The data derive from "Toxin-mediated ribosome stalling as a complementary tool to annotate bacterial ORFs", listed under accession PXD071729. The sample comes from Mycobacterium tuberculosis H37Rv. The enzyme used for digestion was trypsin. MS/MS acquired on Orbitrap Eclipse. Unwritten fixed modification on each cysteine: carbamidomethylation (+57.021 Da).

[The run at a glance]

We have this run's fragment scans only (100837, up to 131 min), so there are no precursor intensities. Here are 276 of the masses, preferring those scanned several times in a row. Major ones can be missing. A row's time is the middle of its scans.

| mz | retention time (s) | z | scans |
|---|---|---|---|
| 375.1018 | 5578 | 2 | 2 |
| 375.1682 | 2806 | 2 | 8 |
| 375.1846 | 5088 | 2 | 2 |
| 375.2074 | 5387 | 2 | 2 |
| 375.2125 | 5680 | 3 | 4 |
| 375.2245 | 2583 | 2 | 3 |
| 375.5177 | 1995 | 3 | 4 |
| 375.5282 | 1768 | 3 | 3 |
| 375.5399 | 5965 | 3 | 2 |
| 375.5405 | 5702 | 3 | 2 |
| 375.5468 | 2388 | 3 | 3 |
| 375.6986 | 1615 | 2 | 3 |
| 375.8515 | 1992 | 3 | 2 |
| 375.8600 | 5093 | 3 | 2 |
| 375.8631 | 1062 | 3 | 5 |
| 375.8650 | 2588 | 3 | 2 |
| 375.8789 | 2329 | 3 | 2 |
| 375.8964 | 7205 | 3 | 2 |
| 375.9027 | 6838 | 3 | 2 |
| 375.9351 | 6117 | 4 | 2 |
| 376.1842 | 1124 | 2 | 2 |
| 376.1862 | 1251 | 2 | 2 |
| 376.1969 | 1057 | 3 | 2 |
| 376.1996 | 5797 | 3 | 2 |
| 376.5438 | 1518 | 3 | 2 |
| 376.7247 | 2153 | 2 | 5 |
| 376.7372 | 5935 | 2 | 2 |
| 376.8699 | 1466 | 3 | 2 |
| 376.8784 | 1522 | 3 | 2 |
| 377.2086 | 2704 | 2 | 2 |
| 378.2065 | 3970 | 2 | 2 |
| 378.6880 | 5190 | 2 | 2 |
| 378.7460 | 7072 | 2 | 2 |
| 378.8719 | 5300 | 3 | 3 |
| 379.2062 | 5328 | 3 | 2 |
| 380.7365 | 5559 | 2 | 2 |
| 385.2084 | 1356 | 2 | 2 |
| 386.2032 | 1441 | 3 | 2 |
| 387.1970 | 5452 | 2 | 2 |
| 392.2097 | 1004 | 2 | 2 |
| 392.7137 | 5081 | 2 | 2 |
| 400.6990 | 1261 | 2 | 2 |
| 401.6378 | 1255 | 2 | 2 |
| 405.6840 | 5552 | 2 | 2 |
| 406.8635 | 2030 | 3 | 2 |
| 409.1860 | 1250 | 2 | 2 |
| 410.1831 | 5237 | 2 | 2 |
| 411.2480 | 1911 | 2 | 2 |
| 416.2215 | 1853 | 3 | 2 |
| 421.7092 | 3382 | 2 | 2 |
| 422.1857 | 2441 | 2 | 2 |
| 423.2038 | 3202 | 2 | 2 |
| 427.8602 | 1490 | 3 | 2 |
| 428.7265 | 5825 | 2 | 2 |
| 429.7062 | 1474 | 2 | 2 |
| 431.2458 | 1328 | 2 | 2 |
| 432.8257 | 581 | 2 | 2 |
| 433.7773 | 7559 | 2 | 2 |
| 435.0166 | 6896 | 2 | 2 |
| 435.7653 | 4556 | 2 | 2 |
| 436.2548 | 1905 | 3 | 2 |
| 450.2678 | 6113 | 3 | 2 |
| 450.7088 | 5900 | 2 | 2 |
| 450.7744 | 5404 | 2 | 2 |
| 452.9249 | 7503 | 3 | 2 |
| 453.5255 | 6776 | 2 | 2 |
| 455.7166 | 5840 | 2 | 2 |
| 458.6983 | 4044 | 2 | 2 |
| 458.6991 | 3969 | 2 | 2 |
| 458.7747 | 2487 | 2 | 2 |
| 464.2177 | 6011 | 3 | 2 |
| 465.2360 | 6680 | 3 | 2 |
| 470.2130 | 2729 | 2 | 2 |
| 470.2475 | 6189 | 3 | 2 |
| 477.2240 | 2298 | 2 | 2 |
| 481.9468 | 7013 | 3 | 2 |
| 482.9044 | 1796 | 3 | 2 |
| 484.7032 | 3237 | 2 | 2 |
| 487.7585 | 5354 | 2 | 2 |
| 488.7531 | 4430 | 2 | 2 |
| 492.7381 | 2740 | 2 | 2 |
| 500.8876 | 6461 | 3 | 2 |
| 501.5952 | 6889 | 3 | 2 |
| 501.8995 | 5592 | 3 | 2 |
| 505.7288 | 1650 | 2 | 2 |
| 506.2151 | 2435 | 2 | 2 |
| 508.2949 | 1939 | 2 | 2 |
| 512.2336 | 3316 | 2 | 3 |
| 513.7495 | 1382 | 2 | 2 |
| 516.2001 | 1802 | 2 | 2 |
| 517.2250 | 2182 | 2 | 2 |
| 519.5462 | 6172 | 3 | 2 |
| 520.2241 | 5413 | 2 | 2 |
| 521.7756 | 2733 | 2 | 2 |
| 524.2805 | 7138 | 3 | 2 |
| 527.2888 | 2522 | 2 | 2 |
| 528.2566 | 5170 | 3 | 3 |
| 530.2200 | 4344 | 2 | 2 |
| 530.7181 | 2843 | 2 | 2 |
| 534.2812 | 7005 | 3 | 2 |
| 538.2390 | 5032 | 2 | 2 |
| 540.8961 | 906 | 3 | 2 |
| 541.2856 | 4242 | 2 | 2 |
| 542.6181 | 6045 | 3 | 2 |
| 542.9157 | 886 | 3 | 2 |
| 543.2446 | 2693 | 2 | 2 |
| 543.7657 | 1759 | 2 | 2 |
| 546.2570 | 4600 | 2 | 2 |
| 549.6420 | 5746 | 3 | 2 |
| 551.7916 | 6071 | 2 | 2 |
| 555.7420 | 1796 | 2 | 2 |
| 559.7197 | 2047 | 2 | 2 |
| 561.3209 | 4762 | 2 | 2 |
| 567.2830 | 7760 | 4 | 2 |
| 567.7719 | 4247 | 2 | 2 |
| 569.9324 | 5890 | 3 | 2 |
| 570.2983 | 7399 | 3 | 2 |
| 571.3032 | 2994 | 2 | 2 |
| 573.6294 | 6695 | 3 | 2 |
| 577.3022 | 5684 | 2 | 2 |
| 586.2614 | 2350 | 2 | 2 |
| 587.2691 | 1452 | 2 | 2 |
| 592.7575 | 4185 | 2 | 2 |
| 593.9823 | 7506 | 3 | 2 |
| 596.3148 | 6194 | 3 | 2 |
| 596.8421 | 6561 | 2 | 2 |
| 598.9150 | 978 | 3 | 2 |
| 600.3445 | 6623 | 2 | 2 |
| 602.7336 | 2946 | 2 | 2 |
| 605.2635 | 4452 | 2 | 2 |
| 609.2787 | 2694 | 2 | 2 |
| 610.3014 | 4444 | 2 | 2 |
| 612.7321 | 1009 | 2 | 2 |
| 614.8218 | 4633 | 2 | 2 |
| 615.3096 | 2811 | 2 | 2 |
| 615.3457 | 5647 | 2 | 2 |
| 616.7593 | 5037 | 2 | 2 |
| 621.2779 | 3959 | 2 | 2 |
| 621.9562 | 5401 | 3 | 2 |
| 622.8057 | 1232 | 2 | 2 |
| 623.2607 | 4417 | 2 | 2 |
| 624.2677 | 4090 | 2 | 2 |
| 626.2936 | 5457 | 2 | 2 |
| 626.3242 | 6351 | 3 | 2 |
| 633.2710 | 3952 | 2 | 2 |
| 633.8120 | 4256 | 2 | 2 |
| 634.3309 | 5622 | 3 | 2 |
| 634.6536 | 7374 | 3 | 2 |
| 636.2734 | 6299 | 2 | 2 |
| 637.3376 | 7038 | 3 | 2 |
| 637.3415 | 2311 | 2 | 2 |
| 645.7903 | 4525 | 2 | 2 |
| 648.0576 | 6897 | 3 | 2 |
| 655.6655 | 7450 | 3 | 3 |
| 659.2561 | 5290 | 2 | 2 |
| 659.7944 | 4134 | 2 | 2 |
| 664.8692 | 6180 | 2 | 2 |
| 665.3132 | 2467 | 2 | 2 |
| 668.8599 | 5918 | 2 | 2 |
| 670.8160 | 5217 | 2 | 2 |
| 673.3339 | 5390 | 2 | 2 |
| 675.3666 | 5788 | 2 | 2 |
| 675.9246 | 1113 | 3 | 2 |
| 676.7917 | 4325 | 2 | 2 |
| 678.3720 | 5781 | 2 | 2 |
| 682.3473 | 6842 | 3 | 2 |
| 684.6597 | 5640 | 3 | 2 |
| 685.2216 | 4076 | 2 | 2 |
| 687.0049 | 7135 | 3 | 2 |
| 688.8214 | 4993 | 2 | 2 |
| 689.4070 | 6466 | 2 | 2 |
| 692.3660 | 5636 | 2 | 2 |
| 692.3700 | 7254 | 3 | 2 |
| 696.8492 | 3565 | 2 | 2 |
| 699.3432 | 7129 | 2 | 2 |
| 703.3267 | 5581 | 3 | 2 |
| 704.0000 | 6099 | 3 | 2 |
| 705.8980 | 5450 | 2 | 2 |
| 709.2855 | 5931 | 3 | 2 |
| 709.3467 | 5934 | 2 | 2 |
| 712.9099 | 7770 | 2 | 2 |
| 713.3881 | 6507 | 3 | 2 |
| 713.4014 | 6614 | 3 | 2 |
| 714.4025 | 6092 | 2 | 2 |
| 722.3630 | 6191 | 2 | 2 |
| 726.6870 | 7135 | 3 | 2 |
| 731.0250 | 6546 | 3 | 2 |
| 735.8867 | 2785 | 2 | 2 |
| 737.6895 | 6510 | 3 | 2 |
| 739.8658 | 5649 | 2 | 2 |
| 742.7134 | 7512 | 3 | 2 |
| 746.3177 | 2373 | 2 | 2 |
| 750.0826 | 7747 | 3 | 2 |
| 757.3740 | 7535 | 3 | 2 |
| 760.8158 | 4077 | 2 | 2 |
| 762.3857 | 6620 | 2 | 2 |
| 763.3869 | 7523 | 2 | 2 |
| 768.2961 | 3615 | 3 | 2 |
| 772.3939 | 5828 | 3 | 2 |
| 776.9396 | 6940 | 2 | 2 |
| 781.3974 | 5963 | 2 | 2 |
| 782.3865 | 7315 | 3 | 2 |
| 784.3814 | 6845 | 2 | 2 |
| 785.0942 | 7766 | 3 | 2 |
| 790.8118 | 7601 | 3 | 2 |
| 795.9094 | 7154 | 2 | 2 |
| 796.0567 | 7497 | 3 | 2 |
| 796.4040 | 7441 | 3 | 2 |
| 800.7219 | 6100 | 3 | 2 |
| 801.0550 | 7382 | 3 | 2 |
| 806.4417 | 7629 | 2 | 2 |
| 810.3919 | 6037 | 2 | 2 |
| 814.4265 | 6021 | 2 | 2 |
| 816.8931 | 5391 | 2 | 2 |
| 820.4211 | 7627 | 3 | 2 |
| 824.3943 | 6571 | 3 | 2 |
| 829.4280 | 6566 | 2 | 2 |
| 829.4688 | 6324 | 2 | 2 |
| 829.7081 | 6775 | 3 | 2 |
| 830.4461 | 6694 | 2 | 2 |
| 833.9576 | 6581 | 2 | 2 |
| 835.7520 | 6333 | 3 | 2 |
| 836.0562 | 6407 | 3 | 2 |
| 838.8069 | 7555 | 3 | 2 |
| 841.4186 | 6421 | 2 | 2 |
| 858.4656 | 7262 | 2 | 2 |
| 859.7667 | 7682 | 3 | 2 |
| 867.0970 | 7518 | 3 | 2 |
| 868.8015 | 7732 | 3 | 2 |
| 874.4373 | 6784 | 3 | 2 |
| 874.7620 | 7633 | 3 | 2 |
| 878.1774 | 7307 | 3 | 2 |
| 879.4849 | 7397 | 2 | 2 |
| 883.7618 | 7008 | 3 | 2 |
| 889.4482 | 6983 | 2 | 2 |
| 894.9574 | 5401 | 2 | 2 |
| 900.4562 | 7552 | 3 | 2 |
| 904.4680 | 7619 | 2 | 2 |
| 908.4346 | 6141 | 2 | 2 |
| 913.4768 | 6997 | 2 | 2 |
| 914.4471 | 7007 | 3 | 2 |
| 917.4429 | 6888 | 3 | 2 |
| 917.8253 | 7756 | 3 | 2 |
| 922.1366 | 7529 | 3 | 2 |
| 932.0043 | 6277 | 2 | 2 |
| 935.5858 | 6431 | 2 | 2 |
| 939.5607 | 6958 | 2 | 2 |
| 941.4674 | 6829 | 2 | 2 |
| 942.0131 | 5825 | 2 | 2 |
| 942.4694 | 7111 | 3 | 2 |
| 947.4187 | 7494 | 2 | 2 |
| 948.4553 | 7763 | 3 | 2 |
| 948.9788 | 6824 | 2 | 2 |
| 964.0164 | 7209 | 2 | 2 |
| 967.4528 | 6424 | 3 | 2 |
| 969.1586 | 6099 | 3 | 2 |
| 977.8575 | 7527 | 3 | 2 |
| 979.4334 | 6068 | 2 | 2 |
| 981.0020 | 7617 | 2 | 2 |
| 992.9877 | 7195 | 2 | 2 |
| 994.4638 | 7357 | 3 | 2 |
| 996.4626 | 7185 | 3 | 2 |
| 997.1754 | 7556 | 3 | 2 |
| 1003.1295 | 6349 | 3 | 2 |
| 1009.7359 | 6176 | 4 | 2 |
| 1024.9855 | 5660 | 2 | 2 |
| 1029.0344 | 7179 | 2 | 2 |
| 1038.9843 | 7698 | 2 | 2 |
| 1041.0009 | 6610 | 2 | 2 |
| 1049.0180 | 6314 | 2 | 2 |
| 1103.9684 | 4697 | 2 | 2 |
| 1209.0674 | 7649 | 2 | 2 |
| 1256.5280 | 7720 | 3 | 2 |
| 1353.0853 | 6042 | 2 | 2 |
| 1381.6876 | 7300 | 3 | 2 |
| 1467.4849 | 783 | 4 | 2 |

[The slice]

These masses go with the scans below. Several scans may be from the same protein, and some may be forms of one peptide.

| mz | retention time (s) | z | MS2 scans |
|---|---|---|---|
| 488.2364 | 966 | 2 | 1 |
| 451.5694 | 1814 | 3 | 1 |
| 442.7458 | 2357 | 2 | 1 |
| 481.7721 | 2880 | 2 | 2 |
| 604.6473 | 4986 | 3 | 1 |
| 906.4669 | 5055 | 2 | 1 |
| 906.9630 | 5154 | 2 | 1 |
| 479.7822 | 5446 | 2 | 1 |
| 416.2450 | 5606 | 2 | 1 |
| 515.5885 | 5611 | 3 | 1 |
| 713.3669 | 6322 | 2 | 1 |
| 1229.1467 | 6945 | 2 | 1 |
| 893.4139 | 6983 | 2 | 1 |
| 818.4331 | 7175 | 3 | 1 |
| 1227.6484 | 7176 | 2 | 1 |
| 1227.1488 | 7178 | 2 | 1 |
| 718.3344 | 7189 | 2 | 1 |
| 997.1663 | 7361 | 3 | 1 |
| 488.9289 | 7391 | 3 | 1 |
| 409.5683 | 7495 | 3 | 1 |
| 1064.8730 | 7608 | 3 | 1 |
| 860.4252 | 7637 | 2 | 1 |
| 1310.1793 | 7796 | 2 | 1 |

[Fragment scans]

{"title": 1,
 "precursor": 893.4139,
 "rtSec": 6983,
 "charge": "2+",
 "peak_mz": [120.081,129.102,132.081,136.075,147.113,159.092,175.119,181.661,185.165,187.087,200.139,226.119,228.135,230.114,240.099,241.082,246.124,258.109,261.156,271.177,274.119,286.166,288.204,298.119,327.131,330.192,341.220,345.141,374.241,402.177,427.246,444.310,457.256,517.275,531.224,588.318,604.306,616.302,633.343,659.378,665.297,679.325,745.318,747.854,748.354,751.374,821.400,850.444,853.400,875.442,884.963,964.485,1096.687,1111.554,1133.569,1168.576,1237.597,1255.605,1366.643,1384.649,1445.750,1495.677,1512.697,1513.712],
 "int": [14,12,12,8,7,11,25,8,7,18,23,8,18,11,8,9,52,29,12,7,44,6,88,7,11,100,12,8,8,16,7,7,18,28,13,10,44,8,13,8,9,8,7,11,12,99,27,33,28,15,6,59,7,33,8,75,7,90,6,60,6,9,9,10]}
Peaks accounted for: 175.119 y1; 288.204 y2; 517.275 y5; 604.306 y6; 751.374 y7; 850.444 y8; 964.485 y9; 1111.554 y10; 1168.576 y11; 1255.605 y12; 1384.649 y13; 1512.697 y14; 274.119 b2; 402.177 b3; 531.224 b4; 271.177 y2-NH3; 1237.597 y12-H2O; 1366.643 y13-H2O; 1495.677 y14-NH3; 747.854 y14-H2O++; 246.124 a2; 230.114 internal QE-CO; 240.099 internal QE-H2O; 258.109 internal QE; 327.131 internal QES-H2O; 345.141 internal QES; 120.081 immonium F; 159.092 immonium W; 748.354 y14-H2O++ iso1; 1513.712 y14 iso1
Peptide call: SWQESGFNVFSGGDLR (0.99)
Protein: ESX-5 secretion-associated protein EspG5 (espG5, O53943)

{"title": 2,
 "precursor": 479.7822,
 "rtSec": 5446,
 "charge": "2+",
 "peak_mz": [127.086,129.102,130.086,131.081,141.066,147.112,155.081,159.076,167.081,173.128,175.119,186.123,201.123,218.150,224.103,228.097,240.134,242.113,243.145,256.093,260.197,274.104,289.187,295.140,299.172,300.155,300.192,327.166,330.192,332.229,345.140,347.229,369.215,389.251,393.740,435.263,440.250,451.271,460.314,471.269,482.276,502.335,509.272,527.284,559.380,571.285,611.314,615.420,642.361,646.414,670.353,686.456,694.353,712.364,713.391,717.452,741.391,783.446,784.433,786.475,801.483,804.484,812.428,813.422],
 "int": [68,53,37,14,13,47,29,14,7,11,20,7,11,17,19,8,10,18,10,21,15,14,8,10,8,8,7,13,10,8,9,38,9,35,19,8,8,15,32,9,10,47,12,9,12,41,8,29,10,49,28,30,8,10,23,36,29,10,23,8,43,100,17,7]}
Peaks accounted for: 147.112 y1; 260.197 y2; 347.229 y3; 460.314 y4; 559.380 y5; 646.414 y6; 717.452 y7; 804.484 y8; 451.271 y9++; 155.081 b2; 242.113 b3; 129.102 y1-H2O; 130.086 y1-NH3; 786.475 y8-H2O; 393.740 y8-H2O++; 224.103 b3-H2O; 295.140 b4-H2O; 127.086 a2; 471.269 precursor-NH3++; 131.081 internal SA-CO; 141.066 internal SA-H2O; 159.076 internal SA; 173.128 internal LS-CO; 201.123 internal LS; 300.192 internal SVL
Peptide call: GPSASVLSLK (0.99)
Protein: ESX-5 secretion-associated protein EspG5 (espG5, O53943)
Likely also present: RGDLEVAAK (2+, m/z 479.77): 218.150 y2; 289.187 y3; 571.285 b5; 670.353 b6; 741.391 b7; 812.428 b8

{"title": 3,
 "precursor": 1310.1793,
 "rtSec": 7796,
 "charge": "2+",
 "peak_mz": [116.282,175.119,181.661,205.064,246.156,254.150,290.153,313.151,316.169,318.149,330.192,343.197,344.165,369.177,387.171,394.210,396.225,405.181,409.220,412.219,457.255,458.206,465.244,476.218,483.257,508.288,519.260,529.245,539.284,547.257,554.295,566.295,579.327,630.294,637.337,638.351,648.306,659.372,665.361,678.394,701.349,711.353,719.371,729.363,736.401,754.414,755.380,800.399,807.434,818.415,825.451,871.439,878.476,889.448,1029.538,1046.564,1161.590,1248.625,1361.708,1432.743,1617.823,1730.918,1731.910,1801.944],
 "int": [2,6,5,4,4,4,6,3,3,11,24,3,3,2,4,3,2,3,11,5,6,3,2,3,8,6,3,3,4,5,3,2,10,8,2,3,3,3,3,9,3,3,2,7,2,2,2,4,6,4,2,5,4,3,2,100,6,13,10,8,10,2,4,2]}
Peaks accounted for: 175.119 y1; 246.156 y2; 409.220 y3; 508.288 y4; 579.327 y5; 678.394 y6; 807.434 y7; 878.476 y8; 1046.564 y10; 1161.590 y11; 1248.625 y12; 1361.708 y13; 1432.743 y14; 1617.823 y16; 1730.918 y17; 1801.944 y18; 205.064 b2; 318.149 b3; 405.181 b4; 476.218 b5; 547.257 b6; 648.306 b7; 818.415 b9; 889.448 b10; 1029.538 y10-NH3; 254.150 b3-CH4SO; 387.171 b4-H2O; 412.219 b5-CH4SO; 458.206 b5-H2O; 483.257 b6-CH4SO; 529.245 b6-H2O; 630.294 b7-H2O; 729.363 b8-H2O; 754.414 b9-CH4SO; 800.399 b9-H2O; 825.451 b10-CH4SO; 871.439 b10-H2O; 290.153 a3; 519.260 a6; 343.197 internal ISAA; 369.177 internal PAAE; 539.284 internal PAAEVA; 1731.910 y17 iso1
Peptide call: M[+15.9949]GISAATVAALGQALSDPAAEVAVYAR (0.99)
Protein: ESX-5 secretion-associated protein EspG5 (espG5, O53943)

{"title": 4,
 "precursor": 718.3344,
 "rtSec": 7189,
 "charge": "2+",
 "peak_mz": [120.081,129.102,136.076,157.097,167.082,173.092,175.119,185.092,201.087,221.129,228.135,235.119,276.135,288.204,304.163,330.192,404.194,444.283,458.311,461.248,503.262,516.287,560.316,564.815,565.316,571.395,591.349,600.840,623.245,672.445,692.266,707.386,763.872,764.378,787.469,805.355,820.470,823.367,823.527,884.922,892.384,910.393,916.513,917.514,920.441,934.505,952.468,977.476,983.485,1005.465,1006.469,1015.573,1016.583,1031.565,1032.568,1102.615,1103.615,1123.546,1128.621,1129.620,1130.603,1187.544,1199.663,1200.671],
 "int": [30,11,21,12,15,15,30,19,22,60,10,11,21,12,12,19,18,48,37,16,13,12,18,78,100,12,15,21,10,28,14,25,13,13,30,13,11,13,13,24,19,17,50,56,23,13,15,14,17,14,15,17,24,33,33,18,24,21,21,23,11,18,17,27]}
Peaks accounted for: 444.283 y4; 591.349 y5; 983.485 y8; 1187.544 y10; 129.102 y1-H2O; 1123.546 y10-CH4SO; 221.129 a2; 120.081 immonium F
Peptide call: TFGM[+15.9949]DSW[+3.9949]FPSLK (0.40)
Protein: Pyruvate dehydrogenase E1 component (aceE, P9WIS9), if the peptide is right

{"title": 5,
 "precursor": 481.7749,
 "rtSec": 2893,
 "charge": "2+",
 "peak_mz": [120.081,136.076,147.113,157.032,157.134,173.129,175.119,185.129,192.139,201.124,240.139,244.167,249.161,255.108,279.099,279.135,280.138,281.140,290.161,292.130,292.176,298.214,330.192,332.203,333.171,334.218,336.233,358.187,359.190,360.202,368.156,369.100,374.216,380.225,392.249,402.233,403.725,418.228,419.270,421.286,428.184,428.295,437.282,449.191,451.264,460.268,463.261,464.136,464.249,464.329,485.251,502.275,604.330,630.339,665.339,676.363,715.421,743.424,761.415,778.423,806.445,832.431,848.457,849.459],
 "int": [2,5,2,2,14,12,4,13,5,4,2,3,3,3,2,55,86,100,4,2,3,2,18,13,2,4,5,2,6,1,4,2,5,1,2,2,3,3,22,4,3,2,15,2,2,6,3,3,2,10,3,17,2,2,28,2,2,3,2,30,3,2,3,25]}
Peaks accounted for: 175.119 y1; 374.216 y3; 502.275 y4; 665.339 y5; 333.171 y5++; 778.423 y6; 849.459 y7; 185.129 b2; 298.214 b3; 485.251 y4-NH3; 832.431 y7-NH3; 157.134 a2; 136.076 immonium Y
Peptide call: IALYQQAR (0.99)
Protein: ESX-5 secretion-associated protein EspG5 (espG5, O53943)

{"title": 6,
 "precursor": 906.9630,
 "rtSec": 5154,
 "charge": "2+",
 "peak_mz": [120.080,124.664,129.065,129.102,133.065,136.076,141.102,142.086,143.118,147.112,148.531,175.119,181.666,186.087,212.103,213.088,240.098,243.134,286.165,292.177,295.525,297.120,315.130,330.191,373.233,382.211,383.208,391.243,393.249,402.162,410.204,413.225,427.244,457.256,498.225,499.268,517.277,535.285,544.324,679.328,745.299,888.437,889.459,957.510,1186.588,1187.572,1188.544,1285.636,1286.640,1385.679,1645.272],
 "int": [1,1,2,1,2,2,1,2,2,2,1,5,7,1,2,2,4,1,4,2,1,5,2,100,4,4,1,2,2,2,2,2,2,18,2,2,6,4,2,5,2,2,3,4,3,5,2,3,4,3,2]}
Peaks accounted for: 175.119 y1; 544.324 y5; 957.510 y9; 1187.572 y11; 1286.640 y12; 1385.679 y13; 315.130 b3; 240.098 b2-H2O; 297.120 b3-H2O; 410.204 b4-H2O
Peptide call: EQGIVVN[+0.9840]DAVNEQVAAR (0.80)
Protein: ESX-5 secretion-associated protein EspG5 (espG5, O53943), if the peptide is right

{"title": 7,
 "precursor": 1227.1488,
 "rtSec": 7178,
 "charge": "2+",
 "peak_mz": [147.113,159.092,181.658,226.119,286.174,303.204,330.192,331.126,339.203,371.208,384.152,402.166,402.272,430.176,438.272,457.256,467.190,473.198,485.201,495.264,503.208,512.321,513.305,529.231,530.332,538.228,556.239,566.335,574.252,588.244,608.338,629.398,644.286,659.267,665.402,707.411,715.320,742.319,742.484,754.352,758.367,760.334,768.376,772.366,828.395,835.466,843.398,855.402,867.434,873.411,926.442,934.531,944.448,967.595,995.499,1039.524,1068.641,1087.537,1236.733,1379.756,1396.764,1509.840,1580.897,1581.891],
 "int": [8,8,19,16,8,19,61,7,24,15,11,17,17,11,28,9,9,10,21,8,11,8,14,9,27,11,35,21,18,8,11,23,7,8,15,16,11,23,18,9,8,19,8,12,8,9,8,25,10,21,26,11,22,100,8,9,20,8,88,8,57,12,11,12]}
Peaks accounted for: 147.113 y1; 303.204 y3; 402.272 y4; 530.332 y5; 629.398 y6; 742.484 y7; 967.595 y9; 1068.641 y10; 1236.733 y12; 1396.764 y13; 1509.840 y14; 1580.897 y15; 503.208 b6; 574.252 b7; 760.334 b8; 873.411 b9; 944.448 b10; 286.174 y3-NH3; 513.305 y5-NH3; 485.201 b6-H2O; 556.239 b7-H2O; 742.319 b8-H2O; 855.402 b9-H2O; 926.442 b10-H2O; 1039.524 b11-H2O; 226.119 internal PQ; 331.126 internal GSGE; 339.203 internal PQL; 371.208 internal AWL; 430.176 internal CPAT; 438.272 internal PQLV; 566.335 internal PQLVQ; 608.338 internal PATPQL; 665.402 internal PQLVQV; 159.092 immonium W; 1581.891 y15 iso1
Peptide call: TAGSGEAWLAICPATPQLVQVGVK (0.99)
Protein: ESX-5 secretion-associated protein EspG5 (espG5, O53943)

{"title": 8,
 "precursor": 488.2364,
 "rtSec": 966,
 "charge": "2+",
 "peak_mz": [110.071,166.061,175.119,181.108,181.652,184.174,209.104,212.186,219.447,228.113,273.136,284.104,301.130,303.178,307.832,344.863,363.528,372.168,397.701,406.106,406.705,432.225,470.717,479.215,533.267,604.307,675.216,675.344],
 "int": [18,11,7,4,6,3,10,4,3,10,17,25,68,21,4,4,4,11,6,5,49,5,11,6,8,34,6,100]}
Peaks accounted for: 175.119 y1; 303.178 y2; 432.225 y3; 533.267 y4; 604.307 y5; 675.344 y6; 406.705 y7++; 301.130 b2; 372.168 b3; 397.701 y7-H2O++; 273.136 a2; 181.108 internal HA-CO; 209.104 internal HA; 110.071 immonium H
Peptide call: YHAATEQR (0.99)
Protein: Pyruvate dehydrogenase E1 component (aceE, P9WIS9)

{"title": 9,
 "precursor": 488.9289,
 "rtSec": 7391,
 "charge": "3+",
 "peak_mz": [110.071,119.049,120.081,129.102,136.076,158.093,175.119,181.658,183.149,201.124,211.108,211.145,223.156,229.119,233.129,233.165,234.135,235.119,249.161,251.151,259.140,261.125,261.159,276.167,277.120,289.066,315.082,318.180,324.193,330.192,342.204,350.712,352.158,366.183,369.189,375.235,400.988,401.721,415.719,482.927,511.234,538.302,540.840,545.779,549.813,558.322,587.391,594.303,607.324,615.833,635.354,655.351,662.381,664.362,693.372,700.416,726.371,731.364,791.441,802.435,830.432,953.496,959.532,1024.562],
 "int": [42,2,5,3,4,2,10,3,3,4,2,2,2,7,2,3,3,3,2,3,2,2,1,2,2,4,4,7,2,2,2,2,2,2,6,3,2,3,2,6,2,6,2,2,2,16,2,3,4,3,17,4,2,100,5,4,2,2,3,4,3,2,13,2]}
Peaks accounted for: 175.119 y1; 276.167 y2; 375.235 y3; 538.302 y4; 635.354 y5; 318.180 y5++; 791.441 y7; 959.532 y9; 558.322 y10++; 615.833 y11++; 664.362 y12++; 235.119 b2; 731.364 b7; 366.183 b7++; 830.432 b8; 415.719 b8++; 545.779 b10++; 158.093 y1-NH3; 259.140 y2-NH3; 549.813 y10-NH3++; 607.324 y11-NH3++; 655.351 y12-H2O++; 802.435 a8; 482.927 precursor-H2O+++; 201.124 internal VT; 233.129 internal PY-CO; 261.125 internal PY; 369.189 internal PDR; 594.303 internal PDRPAG; 110.071 immonium H; 136.076 immonium Y
Peptide call: HPDRPAGVPYVTR (0.99)
Protein: Pyruvate dehydrogenase E1 component (aceE, P9WIS9)

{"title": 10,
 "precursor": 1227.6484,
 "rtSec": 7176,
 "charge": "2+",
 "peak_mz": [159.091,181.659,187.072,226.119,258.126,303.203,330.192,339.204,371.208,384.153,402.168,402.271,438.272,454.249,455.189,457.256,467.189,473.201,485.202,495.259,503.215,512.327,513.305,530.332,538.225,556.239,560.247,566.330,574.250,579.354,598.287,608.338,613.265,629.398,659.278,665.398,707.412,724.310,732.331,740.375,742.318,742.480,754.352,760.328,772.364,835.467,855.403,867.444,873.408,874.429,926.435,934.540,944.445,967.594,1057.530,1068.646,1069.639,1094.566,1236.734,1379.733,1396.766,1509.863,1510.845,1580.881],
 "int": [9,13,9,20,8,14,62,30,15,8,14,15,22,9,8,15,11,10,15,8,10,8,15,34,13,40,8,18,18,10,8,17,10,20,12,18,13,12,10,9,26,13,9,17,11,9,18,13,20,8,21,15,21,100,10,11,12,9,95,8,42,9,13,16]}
Peaks accounted for: 303.203 y3; 402.271 y4; 530.332 y5; 629.398 y6; 742.480 y7; 967.594 y9; 1068.646 y10; 1236.734 y12; 1396.766 y13; 1509.863 y14; 1580.881 y15; 503.215 b6; 574.250 b7; 760.328 b8; 873.408 b9; 944.445 b10; 1057.530 b11; 513.305 y5-NH3; 1379.733 y13-NH3; 485.202 b6-H2O; 556.239 b7-H2O; 742.318 b8-H2O; 855.403 b9-H2O; 926.435 b10-H2O; 732.331 a8; 187.072 internal GE; 226.119 internal PQ; 258.126 internal AW; 339.204 internal PQL; 371.208 internal AWL; 438.272 internal PQLV; 495.259 internal PATPQ; 566.330 internal PQLVQ; 608.338 internal PATPQL; 665.398 internal PQLVQV; 159.091 immonium W
Peptide call: TAGSGEAWLAICPATPQLVQVGVK via the M+1 peak (0.99)
Protein: ESX-5 secretion-associated protein EspG5 (espG5, O53943)

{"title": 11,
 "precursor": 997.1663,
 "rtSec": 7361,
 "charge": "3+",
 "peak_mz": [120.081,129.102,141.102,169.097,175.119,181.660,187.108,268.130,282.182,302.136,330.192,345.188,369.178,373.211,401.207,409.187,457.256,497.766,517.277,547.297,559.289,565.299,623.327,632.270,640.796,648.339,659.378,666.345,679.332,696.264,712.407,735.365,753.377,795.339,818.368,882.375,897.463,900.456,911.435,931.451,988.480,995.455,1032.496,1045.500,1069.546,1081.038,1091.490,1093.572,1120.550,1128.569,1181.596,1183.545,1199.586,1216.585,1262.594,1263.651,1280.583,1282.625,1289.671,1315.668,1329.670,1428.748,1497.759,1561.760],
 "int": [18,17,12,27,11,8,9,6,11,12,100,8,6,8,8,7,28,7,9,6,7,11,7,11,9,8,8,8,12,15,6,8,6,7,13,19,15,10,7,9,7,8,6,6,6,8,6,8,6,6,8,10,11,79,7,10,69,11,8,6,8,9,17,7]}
Peaks accounted for: 175.119 y1; 409.187 y3; 696.264 y6; 795.339 y7; 882.375 y8; 995.455 y9; 1183.545 y11; 1280.583 y12; 640.796 y12++; 1561.760 y15; 187.108 b2; 302.136 b3; 401.207 b4; 897.463 b9; 497.766 b10++; 1093.572 b11; 547.297 b11++; 1428.748 b14; 345.188 y3-CH4SO; 818.368 y8-CH4SO; 931.451 y9-CH4SO; 1032.496 y10-CH4SO; 1216.585 y12-CH4SO; 632.270 y12-NH3++; 1329.670 y13-CH4SO; 1497.759 y15-CH4SO; 169.097 b2-H2O; 1263.651 b13-H2O; 1282.625 b26-NH3++; 373.211 a4; 282.182 internal PAL; 369.178 internal PPSS; 565.299 internal PPSSPV; 120.081 immonium F
Peptide call: VSDVKPPSSPVTSFPALPSTLSVGDDSM[+15.9949]R (0.99)
Protein: Uncharacterized protein Rv1836c (Rv1836c, P9WLQ9)

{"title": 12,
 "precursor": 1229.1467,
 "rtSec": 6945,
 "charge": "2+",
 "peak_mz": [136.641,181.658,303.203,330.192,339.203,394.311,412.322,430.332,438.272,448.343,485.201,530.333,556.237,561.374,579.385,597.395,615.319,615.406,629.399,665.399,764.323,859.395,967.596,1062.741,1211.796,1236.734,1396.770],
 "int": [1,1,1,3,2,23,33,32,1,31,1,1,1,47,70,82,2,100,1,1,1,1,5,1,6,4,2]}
Peaks accounted for: 303.203 y3; 530.333 y5; 629.399 y6; 967.596 y9; 1236.734 y12; 1396.770 y13; 764.323 b8; 485.201 b6-H2O; 556.237 b7-H2O; 859.395 b9-H2O
Peptide call: TAGSGEAW[+3.9949]LAICPATPQLVQVGVK (0.40)
Protein: ESX-5 secretion-associated protein EspG5 (espG5, O53943), if the peptide is right

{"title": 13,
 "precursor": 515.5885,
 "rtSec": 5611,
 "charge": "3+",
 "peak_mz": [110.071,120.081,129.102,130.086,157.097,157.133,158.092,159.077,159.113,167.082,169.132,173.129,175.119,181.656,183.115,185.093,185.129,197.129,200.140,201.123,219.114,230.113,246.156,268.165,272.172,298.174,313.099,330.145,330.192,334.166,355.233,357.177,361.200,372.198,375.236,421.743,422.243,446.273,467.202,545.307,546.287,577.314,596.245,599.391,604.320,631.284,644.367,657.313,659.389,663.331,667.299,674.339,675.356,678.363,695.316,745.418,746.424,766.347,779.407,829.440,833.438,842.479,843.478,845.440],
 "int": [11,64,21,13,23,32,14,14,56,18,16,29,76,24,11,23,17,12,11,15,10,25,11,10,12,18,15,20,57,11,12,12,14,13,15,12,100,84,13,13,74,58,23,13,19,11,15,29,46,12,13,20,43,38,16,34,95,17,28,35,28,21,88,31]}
Peaks accounted for: 175.119 y1; 375.236 y3; 446.273 y4; 577.314 y5; 678.363 y6; 779.407 y7; 467.202 b5; 596.245 b6; 695.316 b7; 766.347 b8; 158.092 y1-NH3; 663.331 y12-H2O++; 357.177 internal QEV; 110.071 immonium H
Peptide call: GSGHQEVATTMATVR (0.99)
Protein: Pyruvate dehydrogenase E1 component (aceE, P9WIS9)

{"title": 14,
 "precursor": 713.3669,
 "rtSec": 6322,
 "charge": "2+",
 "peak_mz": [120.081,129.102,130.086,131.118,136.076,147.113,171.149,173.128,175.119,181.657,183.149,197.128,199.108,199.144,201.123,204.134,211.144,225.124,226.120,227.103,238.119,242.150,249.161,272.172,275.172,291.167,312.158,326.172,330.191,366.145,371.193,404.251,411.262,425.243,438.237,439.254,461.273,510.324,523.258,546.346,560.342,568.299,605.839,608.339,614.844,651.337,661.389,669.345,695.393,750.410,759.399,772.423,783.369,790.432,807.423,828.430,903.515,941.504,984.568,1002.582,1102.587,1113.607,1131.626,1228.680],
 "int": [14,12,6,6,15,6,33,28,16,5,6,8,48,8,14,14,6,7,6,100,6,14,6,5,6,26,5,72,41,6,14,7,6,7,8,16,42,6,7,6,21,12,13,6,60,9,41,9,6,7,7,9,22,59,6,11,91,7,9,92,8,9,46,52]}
Peaks accounted for: 147.113 y1; 523.258 y4; 783.369 y6; 201.123 b2; 129.102 y1-H2O; 130.086 y1-NH3; 173.128 a2; 136.076 immonium Y
Peptide call: TVLDTLPYGEW[+3.9949]K (0.35)
Protein: ESX-5 secretion-associated protein EspG5 (espG5, O53943), if the peptide is right

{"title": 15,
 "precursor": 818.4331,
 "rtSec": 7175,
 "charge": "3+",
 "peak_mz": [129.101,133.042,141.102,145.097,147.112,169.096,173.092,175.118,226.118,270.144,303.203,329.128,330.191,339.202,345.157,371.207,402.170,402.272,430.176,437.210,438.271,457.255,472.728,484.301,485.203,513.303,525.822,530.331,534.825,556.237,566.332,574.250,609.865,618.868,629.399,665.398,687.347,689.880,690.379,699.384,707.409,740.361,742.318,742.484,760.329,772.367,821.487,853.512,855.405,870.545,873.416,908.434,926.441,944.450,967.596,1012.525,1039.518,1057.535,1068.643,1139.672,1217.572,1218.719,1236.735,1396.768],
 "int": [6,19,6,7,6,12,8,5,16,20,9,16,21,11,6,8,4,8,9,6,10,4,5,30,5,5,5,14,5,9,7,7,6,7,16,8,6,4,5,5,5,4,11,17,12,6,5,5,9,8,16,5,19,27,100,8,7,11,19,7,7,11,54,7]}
Same neutral mass as scan 7, in a different charge state and at about the same time. The peaks in common include scan 7's y4, y5, y6, y7, y9, y10, y12 and y13.
Peaks accounted for: 147.112 y1; 303.203 y3; 402.272 y4; 530.331 y5; 629.399 y6; 742.484 y7; 870.545 y8; 967.596 y9; 484.301 y9++; 1068.643 y10; 534.825 y10++; 1139.672 y11; 1236.735 y12; 618.868 y12++; 1396.768 y13; 173.092 b2; 574.250 b7; 760.329 b8; 873.416 b9; 944.450 b10; 1057.535 b11; 1217.572 b12; 129.101 y1-H2O; 513.303 y5-NH3; 853.512 y8-NH3; 525.822 y10-H2O++; 1218.719 y12-H2O; 609.865 y12-H2O++; 689.880 y13-H2O++; 690.379 y13-NH3++; 485.203 b6-H2O; 556.237 b7-H2O; 742.318 b8-H2O; 855.405 b9-H2O; 926.441 b10-H2O; 1039.518 b11-H2O; 145.097 a2; 141.102 internal PA-CO; 169.096 internal PA; 226.118 internal PQ; 270.144 internal PAT; 329.128 internal CPA; 339.202 internal PQL; 345.157 internal AIC; 371.207 internal AWL; 430.176 internal CPAT; 438.271 internal PQLV; 566.332 internal PQLVQ; 665.398 internal PQLVQV; 133.042 immonium C(cam)
Peptide call: TAGSGEAWLAICPATPQLVQVGVK (0.99)
Protein: ESX-5 secretion-associated protein EspG5 (espG5, O53943)

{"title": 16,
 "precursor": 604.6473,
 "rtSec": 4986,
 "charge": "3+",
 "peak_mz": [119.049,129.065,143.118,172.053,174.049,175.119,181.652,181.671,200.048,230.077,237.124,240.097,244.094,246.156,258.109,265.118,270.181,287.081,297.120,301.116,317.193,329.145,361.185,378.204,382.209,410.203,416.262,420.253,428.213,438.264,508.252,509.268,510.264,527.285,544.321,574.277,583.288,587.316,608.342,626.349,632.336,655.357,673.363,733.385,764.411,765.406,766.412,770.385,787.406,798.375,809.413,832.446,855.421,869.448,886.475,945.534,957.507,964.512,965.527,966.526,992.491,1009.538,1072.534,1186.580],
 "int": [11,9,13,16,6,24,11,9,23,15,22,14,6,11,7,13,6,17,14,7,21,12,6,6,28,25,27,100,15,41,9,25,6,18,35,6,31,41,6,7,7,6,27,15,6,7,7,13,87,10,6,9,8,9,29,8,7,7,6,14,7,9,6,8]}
Peaks accounted for: 175.119 y1; 246.156 y2; 317.193 y3; 416.262 y4; 544.321 y5; 673.363 y6; 787.406 y7; 886.475 y8; 957.507 y9; 1072.534 y10; 1186.580 y11; 258.109 b2; 428.213 b4; 527.285 b5; 626.349 b6; 855.421 b8; 655.357 y6-H2O; 770.385 y7-NH3; 869.448 y8-NH3; 240.097 b2-H2O; 297.120 b3-H2O; 410.203 b4-H2O; 509.268 b5-H2O; 608.342 b6-H2O; 230.077 internal ND; 244.094 internal NE; 270.181 internal GIV; 301.116 internal NDA; 329.145 internal VND
Peptide call: EQGIVVNDAVNEQVAAR (0.99)
Protein: ESX-5 secretion-associated protein EspG5 (espG5, O53943)
Likely also present: TYLVTGGGSGIGK (2+, m/z 605.33): 265.118 b2; 378.204 b3; 632.336 y8; 733.385 y9; 945.534 y11

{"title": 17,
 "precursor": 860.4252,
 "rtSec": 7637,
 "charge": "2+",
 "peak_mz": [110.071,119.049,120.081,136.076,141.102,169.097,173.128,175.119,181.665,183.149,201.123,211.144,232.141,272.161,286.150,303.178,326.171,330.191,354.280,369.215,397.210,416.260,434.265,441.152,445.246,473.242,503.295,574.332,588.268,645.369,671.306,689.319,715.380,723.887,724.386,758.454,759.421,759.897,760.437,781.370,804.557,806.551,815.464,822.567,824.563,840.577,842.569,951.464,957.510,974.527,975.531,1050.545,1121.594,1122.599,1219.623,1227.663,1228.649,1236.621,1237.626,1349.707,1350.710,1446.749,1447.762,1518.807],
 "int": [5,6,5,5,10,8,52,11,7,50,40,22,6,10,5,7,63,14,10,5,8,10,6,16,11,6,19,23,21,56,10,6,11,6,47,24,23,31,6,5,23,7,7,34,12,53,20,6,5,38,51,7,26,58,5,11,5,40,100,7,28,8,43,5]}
Peaks accounted for: 175.119 y1; 232.141 y2; 781.370 y6; 951.464 y8; 1050.545 y9; 1236.621 y11; 1219.623 y11-NH3; 120.081 immonium F
Peptide call: AMPPSSVVGLWTFDGR (0.65)
Protein: Uncharacterized protein Rv1836c (Rv1836c, P9WLQ9), if the peptide is right

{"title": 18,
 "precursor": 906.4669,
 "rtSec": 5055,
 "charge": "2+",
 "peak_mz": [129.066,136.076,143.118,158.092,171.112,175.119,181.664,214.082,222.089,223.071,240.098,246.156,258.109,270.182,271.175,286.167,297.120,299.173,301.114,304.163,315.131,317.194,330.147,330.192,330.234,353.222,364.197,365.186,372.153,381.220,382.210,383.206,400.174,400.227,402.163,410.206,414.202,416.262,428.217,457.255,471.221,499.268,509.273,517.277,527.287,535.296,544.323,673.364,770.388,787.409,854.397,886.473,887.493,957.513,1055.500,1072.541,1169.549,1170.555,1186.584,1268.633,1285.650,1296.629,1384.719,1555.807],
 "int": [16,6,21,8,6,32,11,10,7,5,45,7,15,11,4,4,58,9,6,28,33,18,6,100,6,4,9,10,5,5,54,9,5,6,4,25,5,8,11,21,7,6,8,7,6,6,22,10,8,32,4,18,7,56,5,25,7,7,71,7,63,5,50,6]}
The same neutral mass as scan 16, in a different charge state. Shared peaks include scan 16's y4, y5, y6, y7, y8, y9, y10 and y11.
Peaks accounted for: 175.119 y1; 246.156 y2; 317.194 y3; 416.262 y4; 544.323 y5; 673.364 y6; 787.409 y7; 886.473 y8; 957.513 y9; 1072.541 y10; 1186.584 y11; 1285.650 y12; 1384.719 y13; 258.109 b2; 315.131 b3; 428.217 b4; 527.287 b5; 158.092 y1-NH3; 770.388 y7-NH3; 1169.549 y11-NH3; 240.098 b2-H2O; 297.120 b3-H2O; 410.206 b4-H2O; 509.273 b5-H2O; 143.118 internal GI-CO; 171.112 internal GI; 270.182 internal GIV; 299.173 internal QGI; 301.114 internal NDA; 372.153 internal NEQ; 414.202 internal AVNE; 471.221 internal VNEQ; 1170.555 y11-NH3 iso1
Peptide call: EQGIVVNDAVNEQVAAR (0.99)
Protein: ESX-5 secretion-associated protein EspG5 (espG5, O53943)

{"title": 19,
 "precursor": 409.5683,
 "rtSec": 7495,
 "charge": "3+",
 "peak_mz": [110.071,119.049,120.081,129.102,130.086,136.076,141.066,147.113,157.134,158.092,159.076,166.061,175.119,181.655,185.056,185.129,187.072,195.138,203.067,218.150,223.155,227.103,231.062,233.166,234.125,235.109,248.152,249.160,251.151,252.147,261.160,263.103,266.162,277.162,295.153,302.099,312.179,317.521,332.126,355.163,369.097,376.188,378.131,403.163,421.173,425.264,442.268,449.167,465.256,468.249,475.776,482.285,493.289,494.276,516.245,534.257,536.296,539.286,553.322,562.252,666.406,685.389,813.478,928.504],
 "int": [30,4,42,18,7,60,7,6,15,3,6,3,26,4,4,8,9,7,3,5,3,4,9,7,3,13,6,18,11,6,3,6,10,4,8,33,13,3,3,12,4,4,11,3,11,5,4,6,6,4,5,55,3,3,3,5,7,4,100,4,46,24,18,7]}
Peaks accounted for: 147.113 y1; 218.150 y2; 685.389 y6; 813.478 y7; 475.776 y8++; 317.521 y8+++; 129.102 y1-H2O; 130.086 y1-NH3; 442.268 y4-NH3; 249.160 a2; 355.163 internal PEQ; 468.249 internal PEQL; 539.286 internal PEQLA; 110.071 immonium H; 136.076 immonium Y
Peptide call: YLHKPEQLAK (0.99)
Protein: Uncharacterized protein Rv1836c (Rv1836c, P9WLQ9)
Likely also present: IADDFLAGLHR (3+, m/z 409.89): 175.119 y1; 185.129 b2; 312.179 y2; 425.264 y3; 482.285 y4; 553.322 y5; 562.252 b5; 666.406 y6; 928.504 y8

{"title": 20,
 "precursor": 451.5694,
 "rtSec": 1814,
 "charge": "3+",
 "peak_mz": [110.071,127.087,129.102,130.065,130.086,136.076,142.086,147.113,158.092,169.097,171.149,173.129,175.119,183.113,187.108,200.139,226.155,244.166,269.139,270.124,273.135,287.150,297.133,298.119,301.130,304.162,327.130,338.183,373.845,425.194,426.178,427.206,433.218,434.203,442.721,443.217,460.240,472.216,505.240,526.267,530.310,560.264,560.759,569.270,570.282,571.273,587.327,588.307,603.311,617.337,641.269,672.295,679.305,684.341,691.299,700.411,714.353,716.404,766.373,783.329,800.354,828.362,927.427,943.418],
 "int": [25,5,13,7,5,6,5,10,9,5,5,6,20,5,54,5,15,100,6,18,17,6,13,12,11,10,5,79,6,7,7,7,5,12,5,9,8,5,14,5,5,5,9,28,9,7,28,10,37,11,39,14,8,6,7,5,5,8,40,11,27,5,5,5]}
Peaks accounted for: 175.119 y1; 691.299 y6; 828.362 y7; 927.427 y8; 158.092 y1-NH3; 472.216 y4-NH3; 505.240 y9-NH3++; 569.270 y10-NH3++; 171.149 a2; 110.071 immonium H
Peptide call: VVQVVHSDDAQR (0.90)
Protein: Uncharacterized protein Rv2047c (Rv2047c, P9WIH5)

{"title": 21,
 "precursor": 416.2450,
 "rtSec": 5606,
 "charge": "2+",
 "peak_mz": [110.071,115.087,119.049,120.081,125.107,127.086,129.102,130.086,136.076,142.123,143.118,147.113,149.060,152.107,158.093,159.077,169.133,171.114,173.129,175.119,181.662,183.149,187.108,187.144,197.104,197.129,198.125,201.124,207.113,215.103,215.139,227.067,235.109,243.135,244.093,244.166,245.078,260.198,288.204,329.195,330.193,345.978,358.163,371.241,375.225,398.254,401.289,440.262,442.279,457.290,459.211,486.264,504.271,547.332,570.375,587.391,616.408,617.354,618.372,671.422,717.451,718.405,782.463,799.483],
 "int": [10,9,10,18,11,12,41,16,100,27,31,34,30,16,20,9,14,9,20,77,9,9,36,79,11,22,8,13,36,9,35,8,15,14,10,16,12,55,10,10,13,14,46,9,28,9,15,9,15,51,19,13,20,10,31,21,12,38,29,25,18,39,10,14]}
Peaks accounted for: 147.113 y1; 260.198 y2; 375.225 y3; 504.271 y4; 617.354 y5; 718.405 y6; 215.139 b2; 129.102 y1-H2O; 130.086 y1-NH3; 486.264 y4-H2O; 197.129 b2-H2O; 187.144 a2; 358.163 internal LED; 459.211 internal TLED
Peptide call: LTLEDLK (0.75); or LTIEDLK (0.20)
Protein: Pyruvate dehydrogenase E1 component (aceE, P9WIS9)

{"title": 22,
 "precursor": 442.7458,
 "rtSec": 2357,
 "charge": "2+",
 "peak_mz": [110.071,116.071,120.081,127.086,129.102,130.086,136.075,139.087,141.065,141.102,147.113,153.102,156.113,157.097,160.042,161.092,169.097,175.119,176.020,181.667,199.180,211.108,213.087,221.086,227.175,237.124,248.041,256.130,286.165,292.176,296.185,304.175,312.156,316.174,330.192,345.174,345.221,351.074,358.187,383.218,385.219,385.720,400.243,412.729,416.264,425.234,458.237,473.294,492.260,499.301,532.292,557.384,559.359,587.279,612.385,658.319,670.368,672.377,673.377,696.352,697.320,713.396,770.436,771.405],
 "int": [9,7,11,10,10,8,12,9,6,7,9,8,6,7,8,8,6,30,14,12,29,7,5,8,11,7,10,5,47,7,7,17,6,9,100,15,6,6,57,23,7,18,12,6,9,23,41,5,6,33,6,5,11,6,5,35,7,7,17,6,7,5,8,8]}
Peaks accounted for: 175.119 y1; 458.237 y4; 587.279 y5; 658.319 y6; 771.405 y7; 227.175 b2; 199.180 a2
Peptide call: LLAEPGER (0.98)
Protein: Uncharacterized protein Rv2047c (Rv2047c, P9WIH5)

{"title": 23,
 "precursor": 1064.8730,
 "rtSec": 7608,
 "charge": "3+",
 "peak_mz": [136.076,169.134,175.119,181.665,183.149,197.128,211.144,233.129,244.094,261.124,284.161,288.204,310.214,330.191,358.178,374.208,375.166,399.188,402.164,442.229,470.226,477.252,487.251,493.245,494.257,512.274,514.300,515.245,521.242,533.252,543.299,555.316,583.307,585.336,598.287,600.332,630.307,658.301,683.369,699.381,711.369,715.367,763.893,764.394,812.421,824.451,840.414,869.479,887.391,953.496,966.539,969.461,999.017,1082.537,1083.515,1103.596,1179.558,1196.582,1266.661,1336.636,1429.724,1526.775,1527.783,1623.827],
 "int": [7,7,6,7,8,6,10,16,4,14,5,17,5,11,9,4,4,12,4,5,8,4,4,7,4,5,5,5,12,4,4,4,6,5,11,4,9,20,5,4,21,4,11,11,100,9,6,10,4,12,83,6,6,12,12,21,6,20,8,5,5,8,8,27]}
Peaks accounted for: 175.119 y1; 288.204 y2; 514.300 y4; 585.336 y5; 699.381 y6; 869.479 y8; 966.539 y9; 1103.596 y10; 1266.661 y11; 1429.724 y12; 715.367 y12++; 1526.775 y13; 763.893 y13++; 1623.827 y14; 812.421 y14++; 999.017 y17++; 211.144 b2; 310.214 b3; 512.274 b5; 583.307 b6; 711.369 b7; 824.451 b8; 953.496 b9; 1082.537 b10; 1196.582 b11; 543.299 y10-H2O++; 494.257 b5-H2O; 1179.558 b11-NH3; 183.149 a2; 555.316 a6; 683.369 a7; 169.134 internal PV-CO; 197.128 internal PV; 233.129 internal PY-CO; 244.094 internal EN; 261.124 internal PY; 284.161 internal PVS; 358.178 internal PPY; 374.208 internal PYL; 375.166 internal NPY; 399.188 internal PVSD; 402.164 internal SDAQ; 442.229 internal AQLE; 470.226 internal PVSDA; 521.242 internal PPYY; 598.287 internal PVSDAQ; 658.301 internal PPYYH; 136.076 immonium Y; 764.394 y13++ iso1; 1527.783 y13 iso1
Peptide call: IPVSDAQLEENPYLPPYYHPGLNAPEIR (0.98)
Protein: Pyruvate dehydrogenase E1 component (aceE, P9WIS9)

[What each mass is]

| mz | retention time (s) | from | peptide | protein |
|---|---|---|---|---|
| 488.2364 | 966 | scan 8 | YHAATEQR | aceE |
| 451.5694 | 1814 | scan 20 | VVQVVHSDDAQR | Rv2047c |
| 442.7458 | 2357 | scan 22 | LLAEPGER | Rv2047c |
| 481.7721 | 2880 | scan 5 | IALYQQAR | espG5 |
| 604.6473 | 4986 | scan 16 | EQGIVVNDAVNEQVAAR | espG5 |
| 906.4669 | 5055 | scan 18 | EQGIVVNDAVNEQVAAR | espG5 |
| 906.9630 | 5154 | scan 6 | EQGIVVN[+0.9840]DAVNEQVAAR (uncertain) | espG5, if the peptide is right |
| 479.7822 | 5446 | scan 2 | GPSASVLSLK | espG5 |
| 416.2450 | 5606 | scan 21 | LTLEDLK (I or L uncertain) | aceE |
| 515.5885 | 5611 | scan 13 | GSGHQEVATTMATVR | aceE |
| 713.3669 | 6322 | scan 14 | TVLDTLPYGEW[+3.9949]K (only a guess) | espG5, if the peptide is right |
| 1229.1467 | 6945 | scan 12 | TAGSGEAW[+3.9949]LAICPATPQLVQVGVK (only a guess) | espG5, if the peptide is right |
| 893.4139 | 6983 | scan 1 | SWQESGFNVFSGGDLR | espG5 |
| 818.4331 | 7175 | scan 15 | TAGSGEAWLAICPATPQLVQVGVK | espG5 |
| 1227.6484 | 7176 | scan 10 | TAGSGEAWLAICPATPQLVQVGVK via the M+1 peak | espG5 |
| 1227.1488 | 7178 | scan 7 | TAGSGEAWLAICPATPQLVQVGVK | espG5 |
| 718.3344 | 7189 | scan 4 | TFGM[+15.9949]DSW[+3.9949]FPSLK (only a guess) | aceE, if the peptide is right |
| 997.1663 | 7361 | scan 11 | VSDVKPPSSPVTSFPALPSTLSVGDDSM[+15.9949]R | Rv1836c |
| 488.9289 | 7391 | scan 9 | HPDRPAGVPYVTR | aceE |
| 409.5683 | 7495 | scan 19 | YLHKPEQLAK | Rv1836c |
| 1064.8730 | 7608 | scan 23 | IPVSDAQLEENPYLPPYYHPGLNAPEIR | aceE |
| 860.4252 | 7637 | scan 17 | AMPPSSVVGLWTFDGR (uncertain) | Rv1836c, if the peptide is right |
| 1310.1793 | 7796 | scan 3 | M[+15.9949]GISAATVAALGQALSDPAAEVAVYAR | espG5 |

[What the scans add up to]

- Scans 1, 2, 3, 5, 7, 10, 15, 16 and 18: 6 peptides of ESX-5 secretion-associated protein EspG5 (espG5, O53943). These scans cover residues 58-74, 185-200, 202-228, 236-245 and 252-283 of its 300 residues. Scans 6, 12 and 14 may belong here too.
- Scans 8, 9, 13, 21 and 23: 5 peptides of Pyruvate dehydrogenase E1 component (aceE, P9WIS9). These scans cover residues 442-448, 456-483, 520-534, 751-758 and 814-826 of its 930 residues. Scan 4 may belong here too.
- Scans 11 and 19: 2 peptides of Uncharacterized protein Rv1836c (Rv1836c, P9WLQ9). These scans cover residues 428-437 and 445-473 of its 677 residues. Scan 17 may belong here too.
- Scans 20 and 22: 2 peptides of Uncharacterized protein Rv2047c (Rv2047c, P9WIH5). These scans cover residues 154-165 and 551-558 of its 854 residues.